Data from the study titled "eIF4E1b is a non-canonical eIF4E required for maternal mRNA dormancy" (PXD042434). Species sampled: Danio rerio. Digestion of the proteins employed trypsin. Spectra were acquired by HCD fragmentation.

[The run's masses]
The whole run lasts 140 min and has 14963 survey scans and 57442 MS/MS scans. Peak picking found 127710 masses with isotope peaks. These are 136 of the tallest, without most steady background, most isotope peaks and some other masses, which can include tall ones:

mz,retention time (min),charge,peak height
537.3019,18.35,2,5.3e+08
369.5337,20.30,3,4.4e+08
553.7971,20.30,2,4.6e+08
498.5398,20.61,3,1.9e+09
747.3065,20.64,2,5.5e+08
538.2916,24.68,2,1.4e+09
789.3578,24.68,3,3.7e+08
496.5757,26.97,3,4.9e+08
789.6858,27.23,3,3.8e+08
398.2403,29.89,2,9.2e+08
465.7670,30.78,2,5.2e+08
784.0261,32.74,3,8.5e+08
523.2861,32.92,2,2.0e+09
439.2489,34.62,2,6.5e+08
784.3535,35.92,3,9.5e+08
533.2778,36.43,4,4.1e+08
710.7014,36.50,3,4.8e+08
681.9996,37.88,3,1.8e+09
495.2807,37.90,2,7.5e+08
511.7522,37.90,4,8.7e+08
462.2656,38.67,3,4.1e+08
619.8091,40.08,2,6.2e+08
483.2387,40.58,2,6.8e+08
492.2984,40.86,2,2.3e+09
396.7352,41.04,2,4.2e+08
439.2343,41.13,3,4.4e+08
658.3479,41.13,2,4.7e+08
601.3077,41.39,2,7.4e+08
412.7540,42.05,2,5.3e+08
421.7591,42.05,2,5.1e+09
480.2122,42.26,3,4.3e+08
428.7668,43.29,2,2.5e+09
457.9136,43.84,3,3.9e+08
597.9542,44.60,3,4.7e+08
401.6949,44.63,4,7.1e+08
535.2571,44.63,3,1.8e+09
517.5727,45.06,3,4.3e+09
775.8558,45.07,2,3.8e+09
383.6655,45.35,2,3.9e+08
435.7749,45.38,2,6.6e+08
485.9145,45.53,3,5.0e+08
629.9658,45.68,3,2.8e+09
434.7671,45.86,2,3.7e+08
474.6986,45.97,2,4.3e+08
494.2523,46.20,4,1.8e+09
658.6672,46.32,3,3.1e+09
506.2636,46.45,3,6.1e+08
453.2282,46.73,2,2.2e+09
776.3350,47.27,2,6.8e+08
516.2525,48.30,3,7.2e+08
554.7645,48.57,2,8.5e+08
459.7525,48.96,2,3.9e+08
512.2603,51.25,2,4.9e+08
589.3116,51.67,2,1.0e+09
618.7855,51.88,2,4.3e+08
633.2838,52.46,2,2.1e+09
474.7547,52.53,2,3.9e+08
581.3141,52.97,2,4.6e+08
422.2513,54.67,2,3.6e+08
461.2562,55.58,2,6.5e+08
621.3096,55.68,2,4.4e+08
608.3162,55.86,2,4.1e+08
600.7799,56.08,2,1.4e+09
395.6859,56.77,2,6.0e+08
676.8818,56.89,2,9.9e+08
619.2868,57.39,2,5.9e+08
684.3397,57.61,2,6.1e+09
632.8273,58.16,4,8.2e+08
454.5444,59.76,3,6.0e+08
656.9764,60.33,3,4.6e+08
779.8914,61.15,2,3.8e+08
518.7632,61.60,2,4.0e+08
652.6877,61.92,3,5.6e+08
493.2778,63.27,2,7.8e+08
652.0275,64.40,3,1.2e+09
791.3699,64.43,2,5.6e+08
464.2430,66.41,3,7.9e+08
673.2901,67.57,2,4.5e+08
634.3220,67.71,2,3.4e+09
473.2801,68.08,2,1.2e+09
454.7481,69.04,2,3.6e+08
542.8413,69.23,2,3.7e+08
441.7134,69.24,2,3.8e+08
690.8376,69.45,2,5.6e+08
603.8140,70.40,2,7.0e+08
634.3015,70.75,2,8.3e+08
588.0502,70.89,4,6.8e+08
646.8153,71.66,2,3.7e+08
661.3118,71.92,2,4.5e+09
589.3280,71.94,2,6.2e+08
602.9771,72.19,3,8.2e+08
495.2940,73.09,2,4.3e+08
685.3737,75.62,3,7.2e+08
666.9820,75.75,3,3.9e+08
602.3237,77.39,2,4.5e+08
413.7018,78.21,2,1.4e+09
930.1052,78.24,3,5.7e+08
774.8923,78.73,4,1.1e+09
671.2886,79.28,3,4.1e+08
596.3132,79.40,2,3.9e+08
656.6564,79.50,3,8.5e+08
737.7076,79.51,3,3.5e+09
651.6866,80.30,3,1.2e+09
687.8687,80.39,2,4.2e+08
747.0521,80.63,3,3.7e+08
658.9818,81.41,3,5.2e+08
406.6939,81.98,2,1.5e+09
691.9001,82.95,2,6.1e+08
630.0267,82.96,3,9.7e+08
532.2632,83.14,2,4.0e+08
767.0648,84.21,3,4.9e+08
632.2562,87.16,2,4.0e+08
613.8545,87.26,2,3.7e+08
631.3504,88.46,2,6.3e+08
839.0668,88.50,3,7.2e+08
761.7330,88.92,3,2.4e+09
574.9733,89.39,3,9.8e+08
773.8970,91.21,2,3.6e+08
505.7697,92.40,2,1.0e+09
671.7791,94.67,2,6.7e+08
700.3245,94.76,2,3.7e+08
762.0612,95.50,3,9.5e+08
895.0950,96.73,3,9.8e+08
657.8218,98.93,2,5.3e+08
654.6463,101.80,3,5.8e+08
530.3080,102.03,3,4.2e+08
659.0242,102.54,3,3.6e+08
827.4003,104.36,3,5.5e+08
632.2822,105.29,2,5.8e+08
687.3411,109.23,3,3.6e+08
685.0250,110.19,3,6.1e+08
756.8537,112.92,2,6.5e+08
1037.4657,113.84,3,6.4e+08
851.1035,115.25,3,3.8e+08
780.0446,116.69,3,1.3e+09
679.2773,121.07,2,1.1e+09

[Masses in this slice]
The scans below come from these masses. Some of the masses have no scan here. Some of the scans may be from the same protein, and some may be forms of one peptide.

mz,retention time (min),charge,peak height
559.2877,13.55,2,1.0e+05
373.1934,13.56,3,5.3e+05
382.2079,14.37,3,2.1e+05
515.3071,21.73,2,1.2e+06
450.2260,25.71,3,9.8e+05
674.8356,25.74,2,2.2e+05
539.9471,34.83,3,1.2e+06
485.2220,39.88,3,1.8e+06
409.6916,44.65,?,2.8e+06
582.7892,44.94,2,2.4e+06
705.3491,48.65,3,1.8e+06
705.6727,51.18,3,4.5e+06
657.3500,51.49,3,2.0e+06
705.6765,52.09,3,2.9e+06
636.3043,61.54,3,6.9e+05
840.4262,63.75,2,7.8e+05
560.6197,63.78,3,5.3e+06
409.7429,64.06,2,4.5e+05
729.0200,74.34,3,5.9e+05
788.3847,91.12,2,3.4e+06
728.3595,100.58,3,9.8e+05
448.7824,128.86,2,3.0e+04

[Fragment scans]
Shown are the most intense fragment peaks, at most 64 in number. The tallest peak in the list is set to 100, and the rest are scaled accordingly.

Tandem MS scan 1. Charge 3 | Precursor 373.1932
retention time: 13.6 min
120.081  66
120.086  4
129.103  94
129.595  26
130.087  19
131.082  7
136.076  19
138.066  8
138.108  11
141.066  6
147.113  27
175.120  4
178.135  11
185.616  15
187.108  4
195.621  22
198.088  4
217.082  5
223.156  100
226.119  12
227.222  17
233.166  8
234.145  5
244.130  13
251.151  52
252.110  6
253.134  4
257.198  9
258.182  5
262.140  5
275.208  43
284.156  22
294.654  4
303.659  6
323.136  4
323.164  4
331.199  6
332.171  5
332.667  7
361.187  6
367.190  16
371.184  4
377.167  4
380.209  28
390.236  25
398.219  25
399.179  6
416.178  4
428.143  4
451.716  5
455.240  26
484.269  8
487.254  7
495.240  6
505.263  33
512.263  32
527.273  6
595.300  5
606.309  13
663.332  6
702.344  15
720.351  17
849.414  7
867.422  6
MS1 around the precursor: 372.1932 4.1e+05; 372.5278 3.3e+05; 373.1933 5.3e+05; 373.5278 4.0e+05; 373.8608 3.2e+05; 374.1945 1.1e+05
Sequences that fit:
1. HIFGGTDDKK [99%]
Fragment assignments: 120.081 (imm(F)); 129.103 (y1-H2O+); 129.595 (y2-NH3++); 130.087 (y1-NH3+); 138.108 (y2++); 147.113 (y1+); 187.108 (y3-NH3++); 195.621 (y3++); 217.082 (TD internal); 223.156 (a2+); 244.130 (y4-H2O++); 251.151 (b2+); 253.134 (y4++); 257.198 (y2-H2O+); 258.182 (y2-NH3+); 275.208 (y2+); 294.654 (y5-H2O++); 303.659 (y5++); 323.164 (y6-H2O++); 332.171 (y6++); 367.190 (p-H2O+++); 380.209 (b3-H2O+); 390.236 (y3+); 398.219 (b3+); 455.240 (b4+); 484.269 (a5+); 487.254 (y4-H2O+); 505.263 (y4+); 512.263 (b5+); 595.300 (b6-H2O+); 606.309 (y5+); 663.332 (y6+); 702.344 (y7-H2O+); 720.351 (y7+); 849.414 (y8-H2O+); 867.422 (y8+)

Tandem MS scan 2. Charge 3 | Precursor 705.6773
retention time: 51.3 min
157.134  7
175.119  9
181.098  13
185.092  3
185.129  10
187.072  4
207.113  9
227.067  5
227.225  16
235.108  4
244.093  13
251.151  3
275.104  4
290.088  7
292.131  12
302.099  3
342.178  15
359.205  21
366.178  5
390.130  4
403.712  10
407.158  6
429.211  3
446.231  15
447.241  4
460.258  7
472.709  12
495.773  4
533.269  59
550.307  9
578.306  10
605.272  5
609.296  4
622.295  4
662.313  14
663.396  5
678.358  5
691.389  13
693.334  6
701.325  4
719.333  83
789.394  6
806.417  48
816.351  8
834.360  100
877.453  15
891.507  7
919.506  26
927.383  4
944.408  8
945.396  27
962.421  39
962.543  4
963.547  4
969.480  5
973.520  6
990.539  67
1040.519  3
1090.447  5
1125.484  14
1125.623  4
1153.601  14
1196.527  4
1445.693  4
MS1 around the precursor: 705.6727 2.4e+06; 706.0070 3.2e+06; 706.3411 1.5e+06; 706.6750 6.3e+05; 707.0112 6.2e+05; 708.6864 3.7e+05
Sequences that fit:
1. LAQQHLDLAYQN[Deamidated]GESSPSR [99%]
Fragment assignments: 157.134 (a2+); 175.119 (y1+); 185.092 (SP internal); 185.129 (b2+); 187.072 (GE internal); 207.113 (AY-CO internal); 235.108 (AY internal); 244.093 (QN[Deamidated] internal); 251.151 (HL internal); 292.131 (YQ internal); 302.099 (N[Deamidated]GE internal); 342.178 (y3-NH3+); 359.205 (y3+); 366.178 (HLD internal); 403.712 (b7++); 407.158 (YQN[Deamidated] internal); 429.211 (y4-NH3+); 460.258 (b8++); 472.709 (y9-H2O++); 495.773 (b9++); 533.269 (y5+); 578.306 (b5+); 662.313 (y6+); 663.396 (a6+); 691.389 (b6+); 701.325 (y7-H2O+); 719.333 (y7+); 789.394 (b7-NH3+); 806.417 (b7+); 816.351 (y8-H2O+); 834.360 (y8+); 891.507 (a8+); 919.506 (b8+); 944.408 (y9-H2O+); 945.396 (y9-NH3+); 962.421 (y9+); 962.543 (a9+); 963.547 (a9+ isotope); 973.520 (b9-NH3+); 990.539 (b9+); 1125.484 (y10+); 1153.601 (b10+); 1196.527 (y11+)

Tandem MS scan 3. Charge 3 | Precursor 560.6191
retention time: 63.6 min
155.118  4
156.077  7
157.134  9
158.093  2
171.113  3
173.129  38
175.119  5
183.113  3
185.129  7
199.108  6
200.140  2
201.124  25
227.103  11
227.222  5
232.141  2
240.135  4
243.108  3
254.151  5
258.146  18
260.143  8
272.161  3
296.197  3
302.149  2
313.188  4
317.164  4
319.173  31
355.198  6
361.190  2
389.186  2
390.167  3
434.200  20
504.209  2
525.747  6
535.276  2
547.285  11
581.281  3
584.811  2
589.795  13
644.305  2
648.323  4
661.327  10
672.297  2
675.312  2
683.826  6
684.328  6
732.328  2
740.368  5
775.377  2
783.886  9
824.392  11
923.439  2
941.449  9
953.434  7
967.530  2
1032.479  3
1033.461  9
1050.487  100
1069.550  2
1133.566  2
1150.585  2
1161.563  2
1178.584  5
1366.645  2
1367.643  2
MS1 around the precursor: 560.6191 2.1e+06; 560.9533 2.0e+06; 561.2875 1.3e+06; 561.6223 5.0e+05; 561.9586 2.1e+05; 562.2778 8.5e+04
Sequences that fit:
1. LSLGMKPEYNLDSGR [99%]
Fragment assignments: 158.093 (y1-NH3+); 171.113 (LG internal); 173.129 (a2+); 175.119 (y1+); 183.113 (b2-H2O+); 199.108 (PE-CO internal); 201.124 (b2+); 227.103 (PE internal); 232.141 (y2+); 240.135 (SLG-H2O internal); 258.146 (SLG internal); 260.143 (MK internal); 296.197 (b3-H2O+); 302.149 (y3-NH3+); 317.164 (GMK internal); 319.173 (y3+); 355.198 (KPE internal); 389.186 (SLGM internal); 390.167 (PEY internal); 434.200 (y4+); 504.209 (PEYN internal); 525.747 (y9++); 547.285 (y5+); 581.281 (y10-NH3++); 589.795 (y10++); 644.305 (y6-NH3+); 661.327 (y6+); 675.312 (y12-NH3++); 683.826 (y12++); 684.328 (y12++ isotope); 740.368 (y13++); 775.377 (y14-NH3++); 783.886 (y14++); 824.392 (y7+); 953.434 (y8+); 1032.479 (y9-H2O+); 1033.461 (y9-NH3+); 1050.487 (y9+); 1133.566 (b10+); 1161.563 (y10-NH3+); 1178.584 (y10+); 1366.645 (y12+); 1367.643 (y12+ isotope)

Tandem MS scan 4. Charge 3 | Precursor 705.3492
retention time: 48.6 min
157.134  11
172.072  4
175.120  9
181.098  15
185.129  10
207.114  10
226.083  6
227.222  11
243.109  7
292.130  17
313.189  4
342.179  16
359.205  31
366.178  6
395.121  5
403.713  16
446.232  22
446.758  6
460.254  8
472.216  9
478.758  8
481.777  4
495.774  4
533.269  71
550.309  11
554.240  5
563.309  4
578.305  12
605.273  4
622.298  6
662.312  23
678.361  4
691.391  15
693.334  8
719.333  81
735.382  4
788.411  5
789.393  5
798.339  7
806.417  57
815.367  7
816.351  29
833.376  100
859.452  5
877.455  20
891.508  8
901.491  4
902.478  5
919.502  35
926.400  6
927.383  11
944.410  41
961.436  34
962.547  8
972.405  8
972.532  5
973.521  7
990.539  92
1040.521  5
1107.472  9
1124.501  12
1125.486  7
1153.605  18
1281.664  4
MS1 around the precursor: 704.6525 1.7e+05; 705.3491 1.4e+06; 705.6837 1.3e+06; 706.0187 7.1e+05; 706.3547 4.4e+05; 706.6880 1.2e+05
Compared with scan 2, this peptide measures about 0.98 Da lighter. Shared peaks include that scan's b9+, b9++, b10+, y1+, y3+, y5+, y6+ and y7+. Shifted by that mass: scan 2's y8+ to 833.376, y9+ to 961.436, y10+ to 1124.501.
Sequences that fit:
1. LAQQHLDLAYQNGESSPSR [99%]
Fragment assignments: 157.134 (a2+); 172.072 (NG internal); 175.120 (y1+); 185.129 (b2+); 243.109 (QN internal); 292.130 (YQ internal); 313.189 (b3+); 342.179 (y3-NH3+); 359.205 (y3+); 366.178 (HLD internal); 403.713 (b7++); 446.232 (y4+); 460.254 (b8++); 472.216 (y9-H2O++); 495.774 (b9++); 533.269 (y5+); 550.309 (a5+); 554.240 (y10-NH3++); 578.305 (b5+); 662.312 (y6+); 691.391 (b6+); 719.333 (y7+); 788.411 (b7-H2O+); 789.393 (b7-NH3+); 806.417 (b7+); 815.367 (y8-H2O+); 816.351 (y8-NH3+); 833.376 (y8+); 891.508 (a8+); 901.491 (b8-H2O+); 902.478 (b8-NH3+); 919.502 (b8+); 944.410 (y9-NH3+); 961.436 (y9+); 962.547 (a9+); 972.532 (b9-H2O+); 973.521 (b9-NH3+); 990.539 (b9+); 1107.472 (y10-NH3+); 1124.501 (y10+); 1153.605 (b10+); 1281.664 (b11+)

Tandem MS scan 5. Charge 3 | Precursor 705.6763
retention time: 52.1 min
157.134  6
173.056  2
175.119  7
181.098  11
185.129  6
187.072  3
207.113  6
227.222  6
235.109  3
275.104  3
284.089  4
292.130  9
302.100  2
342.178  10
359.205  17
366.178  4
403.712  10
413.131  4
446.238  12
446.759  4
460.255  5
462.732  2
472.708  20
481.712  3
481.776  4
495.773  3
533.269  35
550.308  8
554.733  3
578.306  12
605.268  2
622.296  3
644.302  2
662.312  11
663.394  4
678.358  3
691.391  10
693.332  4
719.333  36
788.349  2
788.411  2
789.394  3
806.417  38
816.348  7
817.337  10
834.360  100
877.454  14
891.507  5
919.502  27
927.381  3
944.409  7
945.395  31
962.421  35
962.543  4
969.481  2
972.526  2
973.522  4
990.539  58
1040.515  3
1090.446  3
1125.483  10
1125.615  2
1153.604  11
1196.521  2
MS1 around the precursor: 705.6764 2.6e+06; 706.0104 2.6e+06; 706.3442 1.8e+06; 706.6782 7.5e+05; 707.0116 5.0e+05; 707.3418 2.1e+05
The same precursor as scan 2. Shared peaks include scan 2's y3+, y5+, y6+, y7+, y8+, y9+, y10+ and y11+.
Sequences that fit:
1. LAQQHLDLAYQN[Deamidated]GESSPSR [99%]
Fragment assignments: 157.134 (a2+); 173.056 (N[Deamidated]G internal); 175.119 (y1+); 185.129 (b2+); 187.072 (GE internal); 207.113 (AY-CO internal); 235.109 (AY internal); 284.089 (N[Deamidated]GE-H2O internal); 292.130 (YQ internal); 302.100 (N[Deamidated]GE internal); 342.178 (y3-NH3+); 359.205 (y3+); 366.178 (HLD internal); 403.712 (b7++); 446.238 (y4+); 460.255 (b8++); 472.708 (y9-H2O++); 481.712 (y9++); 495.773 (b9++); 533.269 (y5+); 550.308 (a5+); 554.733 (y10-NH3++); 578.306 (b5+); 644.302 (y6-H2O+); 662.312 (y6+); 663.394 (a6+); 691.391 (b6+); 719.333 (y7+); 788.411 (b7-H2O+); 789.394 (b7-NH3+); 806.417 (b7+); 816.348 (y8-H2O+); 817.337 (y8-NH3+); 834.360 (y8+); 891.507 (a8+); 919.502 (b8+); 944.409 (y9-H2O+); 945.395 (y9-NH3+); 962.421 (y9+); 962.543 (a9+); 972.526 (b9-H2O+); 990.539 (b9+); 1125.483 (y10+); 1125.615 (a10+); 1153.604 (b10+); 1196.521 (y11+)

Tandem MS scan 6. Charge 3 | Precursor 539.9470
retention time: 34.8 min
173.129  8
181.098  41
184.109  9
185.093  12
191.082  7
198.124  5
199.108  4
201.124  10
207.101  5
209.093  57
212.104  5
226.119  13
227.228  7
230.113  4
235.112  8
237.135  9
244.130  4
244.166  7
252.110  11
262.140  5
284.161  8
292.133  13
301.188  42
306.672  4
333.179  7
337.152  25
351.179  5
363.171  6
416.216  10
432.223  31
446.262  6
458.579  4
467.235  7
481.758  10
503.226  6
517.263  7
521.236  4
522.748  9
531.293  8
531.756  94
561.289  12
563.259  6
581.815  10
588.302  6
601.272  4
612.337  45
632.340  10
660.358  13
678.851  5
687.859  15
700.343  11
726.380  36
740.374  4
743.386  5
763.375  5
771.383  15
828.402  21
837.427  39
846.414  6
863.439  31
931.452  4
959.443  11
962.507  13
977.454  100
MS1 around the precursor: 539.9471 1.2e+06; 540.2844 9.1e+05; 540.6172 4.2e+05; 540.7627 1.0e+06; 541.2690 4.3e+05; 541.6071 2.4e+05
Sequences that fit:
1. EPQTTVVHNPVDGPK [99%]
Fragment assignments: 199.108 (a2+); 209.093 (b2-H2O+); 244.166 (y2+); 284.161 (y3-NH3+); 301.188 (y3+); 306.672 (y6++); 337.152 (b3-H2O+); 351.179 (VHN internal); 416.216 (y4+); 432.223 (y8++); 481.758 (y9++); 531.293 (y10++); 581.815 (y11++); 612.337 (y6+); 632.340 (y12++); 687.859 (y13-NH3++); 726.380 (y7+); 846.414 (y8-NH3+); 863.439 (y8+); 962.507 (y9+)
Probably co-isolated: KDSSVANEQVDLADK, 3+, precursor 540.27. Ions: 244.130 (b2+); 262.140 (y2+); 333.179 (y3+); 446.262 (y4+); 517.263 (b5+); 561.289 (y5+); 588.302 (b6+); 660.358 (y6+); 959.443 (b9+)

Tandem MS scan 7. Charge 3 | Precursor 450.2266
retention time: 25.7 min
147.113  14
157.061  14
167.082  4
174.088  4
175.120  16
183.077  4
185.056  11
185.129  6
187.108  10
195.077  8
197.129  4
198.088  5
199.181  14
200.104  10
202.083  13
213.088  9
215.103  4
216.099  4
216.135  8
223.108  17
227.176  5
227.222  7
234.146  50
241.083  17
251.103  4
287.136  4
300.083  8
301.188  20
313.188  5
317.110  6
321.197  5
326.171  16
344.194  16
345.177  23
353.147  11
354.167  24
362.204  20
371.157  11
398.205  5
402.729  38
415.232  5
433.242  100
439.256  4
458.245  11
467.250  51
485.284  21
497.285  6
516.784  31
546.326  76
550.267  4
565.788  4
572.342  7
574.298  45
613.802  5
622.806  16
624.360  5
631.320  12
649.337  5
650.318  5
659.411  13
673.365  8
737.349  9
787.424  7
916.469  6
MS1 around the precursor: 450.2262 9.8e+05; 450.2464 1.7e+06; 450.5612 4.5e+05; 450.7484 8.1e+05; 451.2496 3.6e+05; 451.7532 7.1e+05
Sequences that fit:
1. SNDVEYRPVNR [99%]
Fragment assignments: 174.088 (a2+); 175.120 (y1+); 185.056 (b2-NH3+); 202.083 (b2+); 300.083 (b3-NH3+); 317.110 (b3+); 321.197 (y5++); 402.729 (y6++); 458.245 (y7-H2O++); 467.250 (y7++); 485.284 (y4+); 516.784 (y8++); 565.788 (y9-NH3++); 574.298 (y9++); 622.806 (y10-NH3++); 624.360 (y5-NH3+); 631.320 (y10++); 787.424 (y6-NH3+); 916.469 (y7-NH3+)

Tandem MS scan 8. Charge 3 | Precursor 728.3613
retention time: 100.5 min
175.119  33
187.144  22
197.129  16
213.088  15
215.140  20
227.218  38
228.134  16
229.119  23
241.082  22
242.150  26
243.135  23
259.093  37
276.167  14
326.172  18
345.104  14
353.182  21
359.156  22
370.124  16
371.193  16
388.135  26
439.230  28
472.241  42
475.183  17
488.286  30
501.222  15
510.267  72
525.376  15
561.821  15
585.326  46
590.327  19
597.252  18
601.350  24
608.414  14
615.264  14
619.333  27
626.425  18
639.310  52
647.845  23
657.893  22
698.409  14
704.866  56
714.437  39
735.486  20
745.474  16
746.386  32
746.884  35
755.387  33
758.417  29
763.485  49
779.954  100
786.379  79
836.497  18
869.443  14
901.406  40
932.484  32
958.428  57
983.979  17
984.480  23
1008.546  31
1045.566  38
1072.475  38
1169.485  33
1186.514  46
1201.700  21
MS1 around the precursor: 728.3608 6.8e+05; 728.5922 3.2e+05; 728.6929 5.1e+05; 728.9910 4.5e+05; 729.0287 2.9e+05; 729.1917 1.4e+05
Sequences that fit:
1. ITEQLIEAVNNGDFEAYTR [99%]
Fragment assignments: 175.119 (y1+); 187.144 (a2+); 197.129 (b2-H2O+); 215.140 (b2+); 276.167 (y2+); 326.172 (b3-H2O+); 353.182 (EQL-H2O internal); 359.156 (TEQ internal); 371.193 (EQL internal); 439.230 (y3+); 472.241 (b4+); 510.267 (y4+); 585.326 (b5+); 639.310 (y5+); 698.409 (b6+); 786.379 (y6+); 901.406 (y7+); 958.428 (y8+); 1072.475 (y9+); 1169.485 (y10-NH3+); 1186.514 (y10+)

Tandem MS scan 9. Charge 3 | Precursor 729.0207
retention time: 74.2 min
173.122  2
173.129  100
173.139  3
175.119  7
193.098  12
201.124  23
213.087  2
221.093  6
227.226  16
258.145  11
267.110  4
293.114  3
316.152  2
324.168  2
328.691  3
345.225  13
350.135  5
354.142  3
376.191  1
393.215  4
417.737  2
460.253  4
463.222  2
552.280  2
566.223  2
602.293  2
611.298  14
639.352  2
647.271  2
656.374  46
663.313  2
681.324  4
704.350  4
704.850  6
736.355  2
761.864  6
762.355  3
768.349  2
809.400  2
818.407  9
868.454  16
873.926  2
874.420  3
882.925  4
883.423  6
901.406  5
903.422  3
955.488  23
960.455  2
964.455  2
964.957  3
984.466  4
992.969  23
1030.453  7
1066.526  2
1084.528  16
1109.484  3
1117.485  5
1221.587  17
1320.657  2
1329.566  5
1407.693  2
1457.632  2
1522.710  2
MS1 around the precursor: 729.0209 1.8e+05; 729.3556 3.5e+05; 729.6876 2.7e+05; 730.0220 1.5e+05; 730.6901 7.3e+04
Sequences that fit:
1. SLGYELDSVHESPDPVDAVR [99%]
Fragment assignments: 173.129 (a2+); 175.119 (y1+); 193.098 (GY-CO internal); 201.124 (b2+); 213.087 (PD internal); 221.093 (GY internal); 258.145 (b3+); 267.110 (HE internal); 293.114 (YE internal); 316.152 (LDS internal); 324.168 (SVH internal); 328.691 (y6++); 345.225 (y3+); 350.135 (GYE internal); 354.142 (HES internal); 460.253 (y4+); 463.222 (LGYE internal); 602.293 (y11-H2O++); 611.298 (y11++); 639.352 (y6-NH3+); 656.374 (y6+); 704.350 (y13++); 704.850 (y13++ isotope); 761.864 (y14++); 809.400 (y15-H2O++); 818.407 (y15++); 868.454 (y8+); 873.926 (y16-H2O++); 874.420 (y16-NH3++); 882.925 (y16++); 883.423 (y16++ isotope); 955.488 (y9+); 964.455 (b9+); 992.969 (y18++); 1066.526 (y10-H2O+); 1084.528 (y10+); 1221.587 (y11+); 1320.657 (y12+); 1407.693 (y13+); 1522.710 (y14+)

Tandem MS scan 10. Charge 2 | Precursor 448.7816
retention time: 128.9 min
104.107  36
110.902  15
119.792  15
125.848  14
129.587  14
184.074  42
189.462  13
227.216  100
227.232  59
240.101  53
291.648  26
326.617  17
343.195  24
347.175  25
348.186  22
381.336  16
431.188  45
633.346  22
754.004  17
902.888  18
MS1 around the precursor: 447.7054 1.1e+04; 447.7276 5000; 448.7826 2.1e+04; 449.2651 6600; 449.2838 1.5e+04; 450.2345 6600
Sequences that fit: unidentified

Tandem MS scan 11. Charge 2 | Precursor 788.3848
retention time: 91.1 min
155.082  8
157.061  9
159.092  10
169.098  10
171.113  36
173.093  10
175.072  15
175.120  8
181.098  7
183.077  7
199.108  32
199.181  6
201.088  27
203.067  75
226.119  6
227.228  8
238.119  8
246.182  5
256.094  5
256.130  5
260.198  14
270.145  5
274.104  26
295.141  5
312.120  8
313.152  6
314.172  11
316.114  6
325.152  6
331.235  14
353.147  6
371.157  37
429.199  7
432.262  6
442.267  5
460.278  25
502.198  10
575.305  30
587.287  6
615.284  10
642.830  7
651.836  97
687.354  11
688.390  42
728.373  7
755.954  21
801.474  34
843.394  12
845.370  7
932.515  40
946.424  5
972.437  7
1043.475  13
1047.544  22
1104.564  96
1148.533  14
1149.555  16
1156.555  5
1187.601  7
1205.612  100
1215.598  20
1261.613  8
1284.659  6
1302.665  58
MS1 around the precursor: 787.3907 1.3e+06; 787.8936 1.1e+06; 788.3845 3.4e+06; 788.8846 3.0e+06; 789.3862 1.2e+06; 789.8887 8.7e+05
Sequences that fit:
1. SDAPTGDMLLDEALK [99%]
Fragment assignments: 169.098 (AP internal); 171.113 (PT-CO internal); 173.093 (EA-CO internal); 175.072 (a2+); 181.098 (PT-H2O internal); 183.077 (EA-H2O internal); 199.108 (PT internal); 201.088 (EA internal); 203.067 (b2+); 238.119 (PTG-H2O internal); 256.094 (b3-H2O+); 256.130 (PTG internal); 260.198 (y2+); 270.145 (APT internal); 274.104 (b3+); 314.172 (EAL internal); 316.114 (DEA internal); 331.235 (y3+); 353.147 (b4-H2O+); 371.157 (b4+); 429.199 (LDEA internal); 442.267 (y4-H2O+); 460.278 (y4+); 502.198 (PTGDM internal); 575.305 (y5+); 615.284 (PTGDML internal); 642.830 (y12-H2O++); 651.836 (y12++); 687.354 (y13++); 688.390 (y6+); 801.474 (y7+); 932.515 (y8+); 1047.544 (y9+); 1104.564 (y10+); 1187.601 (y11-H2O+); 1205.612 (y11+); 1284.659 (y12-H2O+); 1302.665 (y12+)

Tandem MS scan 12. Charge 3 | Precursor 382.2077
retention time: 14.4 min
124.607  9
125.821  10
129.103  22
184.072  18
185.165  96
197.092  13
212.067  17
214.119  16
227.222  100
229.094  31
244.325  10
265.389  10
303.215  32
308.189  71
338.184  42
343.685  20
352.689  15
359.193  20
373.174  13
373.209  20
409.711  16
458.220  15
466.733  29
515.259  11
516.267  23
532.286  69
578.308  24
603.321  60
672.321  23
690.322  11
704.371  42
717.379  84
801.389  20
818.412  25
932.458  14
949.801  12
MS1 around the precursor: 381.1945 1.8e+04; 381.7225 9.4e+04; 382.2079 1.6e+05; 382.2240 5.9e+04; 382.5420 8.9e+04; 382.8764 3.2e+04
Sequences that fit: not identified

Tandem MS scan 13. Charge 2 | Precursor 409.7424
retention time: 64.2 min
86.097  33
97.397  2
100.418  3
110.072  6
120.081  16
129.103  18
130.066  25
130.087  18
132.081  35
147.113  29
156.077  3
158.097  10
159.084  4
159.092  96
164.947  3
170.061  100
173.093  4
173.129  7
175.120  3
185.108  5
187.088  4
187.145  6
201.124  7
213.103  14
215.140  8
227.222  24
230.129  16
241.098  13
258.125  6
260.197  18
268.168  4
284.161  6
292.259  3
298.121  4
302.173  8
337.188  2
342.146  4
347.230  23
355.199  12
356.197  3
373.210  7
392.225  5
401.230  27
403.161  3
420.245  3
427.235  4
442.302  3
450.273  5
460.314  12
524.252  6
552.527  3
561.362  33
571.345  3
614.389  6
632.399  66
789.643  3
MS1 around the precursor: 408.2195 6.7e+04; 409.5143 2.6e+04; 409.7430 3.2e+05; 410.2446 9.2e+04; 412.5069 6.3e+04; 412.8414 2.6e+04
Sequences that fit:
1. WATLSLK [98%]
Fragment assignments: 86.097 (imm(L/I)); 129.103 (y1-H2O+); 130.087 (y1-NH3+); 147.113 (y1+); 159.092 (imm(W)); 173.093 (AT internal); 173.129 (LS-CO internal); 187.145 (TL-CO internal); 201.124 (LS internal); 215.140 (TL internal); 230.129 (a2+); 258.125 (b2+); 260.197 (y2+); 284.161 (TLS-H2O internal); 302.173 (TLS internal); 347.230 (y3+); 373.210 (ATLS internal); 401.230 (p-NH3++); 442.302 (y4-H2O+); 460.314 (y4+); 561.362 (y5+); 614.389 (y6-H2O+); 632.399 (y6+)

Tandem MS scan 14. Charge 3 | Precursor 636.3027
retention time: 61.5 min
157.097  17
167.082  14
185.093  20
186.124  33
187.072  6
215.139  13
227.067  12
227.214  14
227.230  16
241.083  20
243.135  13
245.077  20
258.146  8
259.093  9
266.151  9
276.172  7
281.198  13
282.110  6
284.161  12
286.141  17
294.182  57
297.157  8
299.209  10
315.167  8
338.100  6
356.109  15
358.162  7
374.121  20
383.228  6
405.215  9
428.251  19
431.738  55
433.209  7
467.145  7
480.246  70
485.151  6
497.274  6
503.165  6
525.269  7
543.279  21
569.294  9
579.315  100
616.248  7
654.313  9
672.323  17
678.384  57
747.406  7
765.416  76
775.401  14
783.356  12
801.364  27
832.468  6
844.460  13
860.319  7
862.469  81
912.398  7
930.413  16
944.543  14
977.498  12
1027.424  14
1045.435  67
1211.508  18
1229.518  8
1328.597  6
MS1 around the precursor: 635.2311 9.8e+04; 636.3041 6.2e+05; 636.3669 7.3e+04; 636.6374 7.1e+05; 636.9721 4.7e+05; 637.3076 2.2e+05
Sequences that fit:
1. GKLEDEEEDPSVVGEFK [99%]
Fragment assignments: 157.097 (VG internal); 167.082 (PS-H2O internal); 185.093 (PS internal); 186.124 (b2+); 187.072 (GE internal); 215.139 (LE-CO internal); 227.067 (ED-H2O internal); 241.083 (EE-H2O internal); 243.135 (LE internal); 245.077 (ED internal); 259.093 (EE internal); 266.151 (PSV-H2O internal); 276.172 (y2-H2O+); 281.198 (b3-H2O+); 284.161 (PSV internal); 286.141 (VGE internal); 294.182 (y2+); 299.209 (b3+); 356.109 (EDE-H2O internal); 358.162 (LED internal); 374.121 (EDE internal); 383.228 (PSVV internal); 405.215 (y3-H2O+); 428.251 (b4+); 431.738 (y8++); 433.209 (VGEF internal); 480.246 (y4+); 503.165 (EDEE internal); 525.269 (b5-H2O+); 543.279 (b5+); 569.294 (PSVVGE internal); 579.315 (y5+); 654.313 (b6-H2O+); 672.323 (b6+); 678.384 (y6+); 747.406 (y7-H2O+); 765.416 (y7+); 783.356 (b7-H2O+); 801.364 (b7+); 844.460 (y8-H2O+); 862.469 (y8+); 912.398 (b8-H2O+); 930.413 (b8+); 977.498 (y9+); 1027.424 (b9-H2O+); 1045.435 (b9+); 1211.508 (b11-H2O+); 1229.518 (b11+); 1328.597 (b12+)

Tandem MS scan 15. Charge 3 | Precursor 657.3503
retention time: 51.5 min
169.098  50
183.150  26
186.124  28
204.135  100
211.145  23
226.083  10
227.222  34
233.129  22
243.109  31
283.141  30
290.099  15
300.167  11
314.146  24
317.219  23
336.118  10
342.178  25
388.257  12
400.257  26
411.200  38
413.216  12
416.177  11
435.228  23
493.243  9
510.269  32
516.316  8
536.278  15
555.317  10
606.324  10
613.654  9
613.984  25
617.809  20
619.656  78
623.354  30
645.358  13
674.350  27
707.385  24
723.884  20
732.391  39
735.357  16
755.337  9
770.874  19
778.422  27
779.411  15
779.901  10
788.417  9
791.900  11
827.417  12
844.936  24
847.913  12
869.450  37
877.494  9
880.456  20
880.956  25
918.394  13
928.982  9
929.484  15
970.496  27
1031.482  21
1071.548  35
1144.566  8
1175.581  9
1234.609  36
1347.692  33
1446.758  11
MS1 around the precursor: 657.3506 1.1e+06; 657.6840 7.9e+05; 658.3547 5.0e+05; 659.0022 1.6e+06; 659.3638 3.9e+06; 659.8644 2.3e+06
Sequences that fit:
1. IPANQVLYTTHSEQAIGK [99%]
Fragment assignments: 169.098 (PA internal); 183.150 (a2+); 186.124 (y2-H2O+); 204.135 (y2+); 211.145 (b2+); 243.109 (NQ internal); 283.141 (PAN internal); 314.146 (ANQ internal); 317.219 (y3+); 342.178 (NQV internal); 388.257 (y4+); 411.200 (PANQ internal); 413.216 (ANQV internal); 416.177 (SEQA internal); 435.228 (y8++); 510.269 (PANQV internal); 516.316 (y5+); 536.278 (y10++); 606.324 (b6-NH3+); 617.809 (y11++); 619.656 (y17+++); 623.354 (b6+); 645.358 (y6+); 674.350 (y12++); 723.884 (y13++); 732.391 (y7+); 791.900 (b14++); 827.417 (b15++); 844.936 (y15++); 869.450 (y8+); 880.456 (y16++); 880.956 (y16++ isotope); 928.982 (y17++); 929.484 (y17++ isotope); 970.496 (y9+); 1071.548 (y10+); 1234.609 (y11+); 1347.692 (y12+); 1446.758 (y13+)

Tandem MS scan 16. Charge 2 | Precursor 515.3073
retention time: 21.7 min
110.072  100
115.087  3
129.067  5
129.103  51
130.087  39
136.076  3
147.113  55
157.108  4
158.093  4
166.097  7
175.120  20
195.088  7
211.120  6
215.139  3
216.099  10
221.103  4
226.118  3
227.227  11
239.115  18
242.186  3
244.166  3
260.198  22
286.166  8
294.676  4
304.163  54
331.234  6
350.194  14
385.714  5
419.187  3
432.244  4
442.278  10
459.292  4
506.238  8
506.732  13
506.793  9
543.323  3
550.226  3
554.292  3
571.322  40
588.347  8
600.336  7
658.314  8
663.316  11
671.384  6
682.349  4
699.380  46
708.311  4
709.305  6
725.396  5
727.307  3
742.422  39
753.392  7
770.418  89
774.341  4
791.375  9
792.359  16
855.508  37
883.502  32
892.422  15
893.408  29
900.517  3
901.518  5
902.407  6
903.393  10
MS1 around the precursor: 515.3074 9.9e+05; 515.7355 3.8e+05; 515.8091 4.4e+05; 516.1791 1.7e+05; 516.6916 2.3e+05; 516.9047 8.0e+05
Sequences that fit:
1. RITAEQALK [99%]
Fragment assignments: 129.103 (y1-H2O+); 130.087 (y1-NH3+); 147.113 (y1+); 215.139 (IT internal); 242.186 (y2-H2O+); 260.198 (y2+); 286.166 (b5++); 331.234 (y3+); 350.194 (b6++); 385.714 (b7++); 442.278 (b4+); 459.292 (y4+); 506.793 (p-NH3++); 543.323 (a5+); 554.292 (b5-NH3+); 571.322 (b5+); 671.384 (a6+); 682.349 (b6-NH3+); 699.380 (b6+); 742.422 (a7+); 753.392 (b7-NH3+); 770.418 (b7+); 855.508 (a8+); 883.502 (b8+)

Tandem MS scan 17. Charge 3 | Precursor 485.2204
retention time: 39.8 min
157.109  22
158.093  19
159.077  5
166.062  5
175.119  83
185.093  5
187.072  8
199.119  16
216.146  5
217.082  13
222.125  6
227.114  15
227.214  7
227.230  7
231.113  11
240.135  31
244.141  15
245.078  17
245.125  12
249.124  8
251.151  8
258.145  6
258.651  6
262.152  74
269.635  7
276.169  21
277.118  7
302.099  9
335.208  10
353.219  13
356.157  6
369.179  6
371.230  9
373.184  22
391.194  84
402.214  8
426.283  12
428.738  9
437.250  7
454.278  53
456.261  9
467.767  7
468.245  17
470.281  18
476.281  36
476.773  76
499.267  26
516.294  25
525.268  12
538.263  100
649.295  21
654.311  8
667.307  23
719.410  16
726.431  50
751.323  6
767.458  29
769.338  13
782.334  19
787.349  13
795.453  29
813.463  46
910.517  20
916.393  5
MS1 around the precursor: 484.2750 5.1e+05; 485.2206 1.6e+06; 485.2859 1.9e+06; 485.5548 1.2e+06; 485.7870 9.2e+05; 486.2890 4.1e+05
Sequences that fit:
1. EKIDGEDEFESR [99%]
Fragment assignments: 157.109 (y1-H2O+); 158.093 (y1-NH3+); 159.077 (GE-CO internal); 175.119 (y1+); 187.072 (GE internal); 217.082 (ES internal); 240.135 (b2-H2O+); 244.141 (y2-H2O+); 245.078 (ED internal); 245.125 (y2-NH3+); 249.124 (EF-CO internal); 258.145 (b2+); 262.152 (y2+); 269.635 (y4++); 277.118 (EF internal); 302.099 (DGE internal); 353.219 (b3-H2O+); 371.230 (b3+); 373.184 (y3-H2O+); 391.194 (y3+); 468.245 (b4-H2O+); 525.268 (b5-H2O+); 538.263 (y4+); 649.295 (y5-H2O+); 654.311 (b6-H2O+); 667.307 (y5+); 769.338 (b7-H2O+); 782.334 (y6+); 787.349 (b7+); 916.393 (b8+)
Probably co-isolated: RSPLPPFR, 2+, precursor 485.29. Ions: 454.278 (b4+); 516.294 (y4+); 726.431 (y6+); 795.453 (b7+); 813.463 (y7+)

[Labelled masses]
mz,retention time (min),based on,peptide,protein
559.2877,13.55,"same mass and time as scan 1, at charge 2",HIFGGTDDKK,myofl
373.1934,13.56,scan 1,HIFGGTDDKK,myofl
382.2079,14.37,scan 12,unknown,-
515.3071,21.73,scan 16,RITAEQALK,camk2g1
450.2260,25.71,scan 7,SNDVEYRPVNR,gjc1
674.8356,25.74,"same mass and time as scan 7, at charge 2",SNDVEYRPVNR,gjc1
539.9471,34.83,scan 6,EPQTTVVHNPVDGPK,camk2g1
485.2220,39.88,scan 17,EKIDGEDEFESR,golph3b
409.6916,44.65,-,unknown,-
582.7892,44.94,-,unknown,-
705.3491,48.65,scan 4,LAQQHLDLAYQNGESSPSR,gjc1
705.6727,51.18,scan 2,LAQQHLDLAYQN[Deamidated]GESSPSR,gjc1
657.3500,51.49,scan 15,IPANQVLYTTHSEQAIGK,myofl
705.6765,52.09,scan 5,LAQQHLDLAYQN[Deamidated]GESSPSR,gjc1
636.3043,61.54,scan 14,GKLEDEEEDPSVVGEFK,myofl
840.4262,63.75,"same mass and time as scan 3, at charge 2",LSLGMKPEYNLDSGR,gjc1
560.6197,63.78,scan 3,LSLGMKPEYNLDSGR,gjc1
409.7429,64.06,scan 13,WATLSLK,myofl
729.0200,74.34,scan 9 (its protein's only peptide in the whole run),SLGYELDSVHESPDPVDAVR,si:dkey-69o16.5 (rests on one peptide)
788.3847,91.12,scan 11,SDAPTGDMLLDEALK,golph3b
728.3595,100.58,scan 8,ITEQLIEAVNNGDFEAYTR,camk2g1
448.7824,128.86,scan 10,unknown,-

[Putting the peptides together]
- Scans 1, 13, 14 and 15: 4 peptides of Myoferlin (myofl, A0A8N7T5L8). These scans cover residues 363-369, 389-398, 797-814 and 1494-1510 of its 2045 residues.
- Scans 2, 3, 4, 5 and 7: 3 peptides of Gap junction gamma-1 protein (gjc1, Q92052). These scans cover residues 102-112, 294-308 and 329-347 of its 380 residues.
- Scans 6, 8 and 16: 3 peptides of calcium/calmodulin-dependent protein kinase (camk2g1, A0A8M2B2E6). These scans cover residues 260-268, 380-394 and 502-520 of its 627 residues.
- Scans 11 and 17: 2 peptides of Golgi phosphoprotein 3 (golph3b, E7FGM1). These scans cover residues 28-39 and 120-134 of its 294 residues.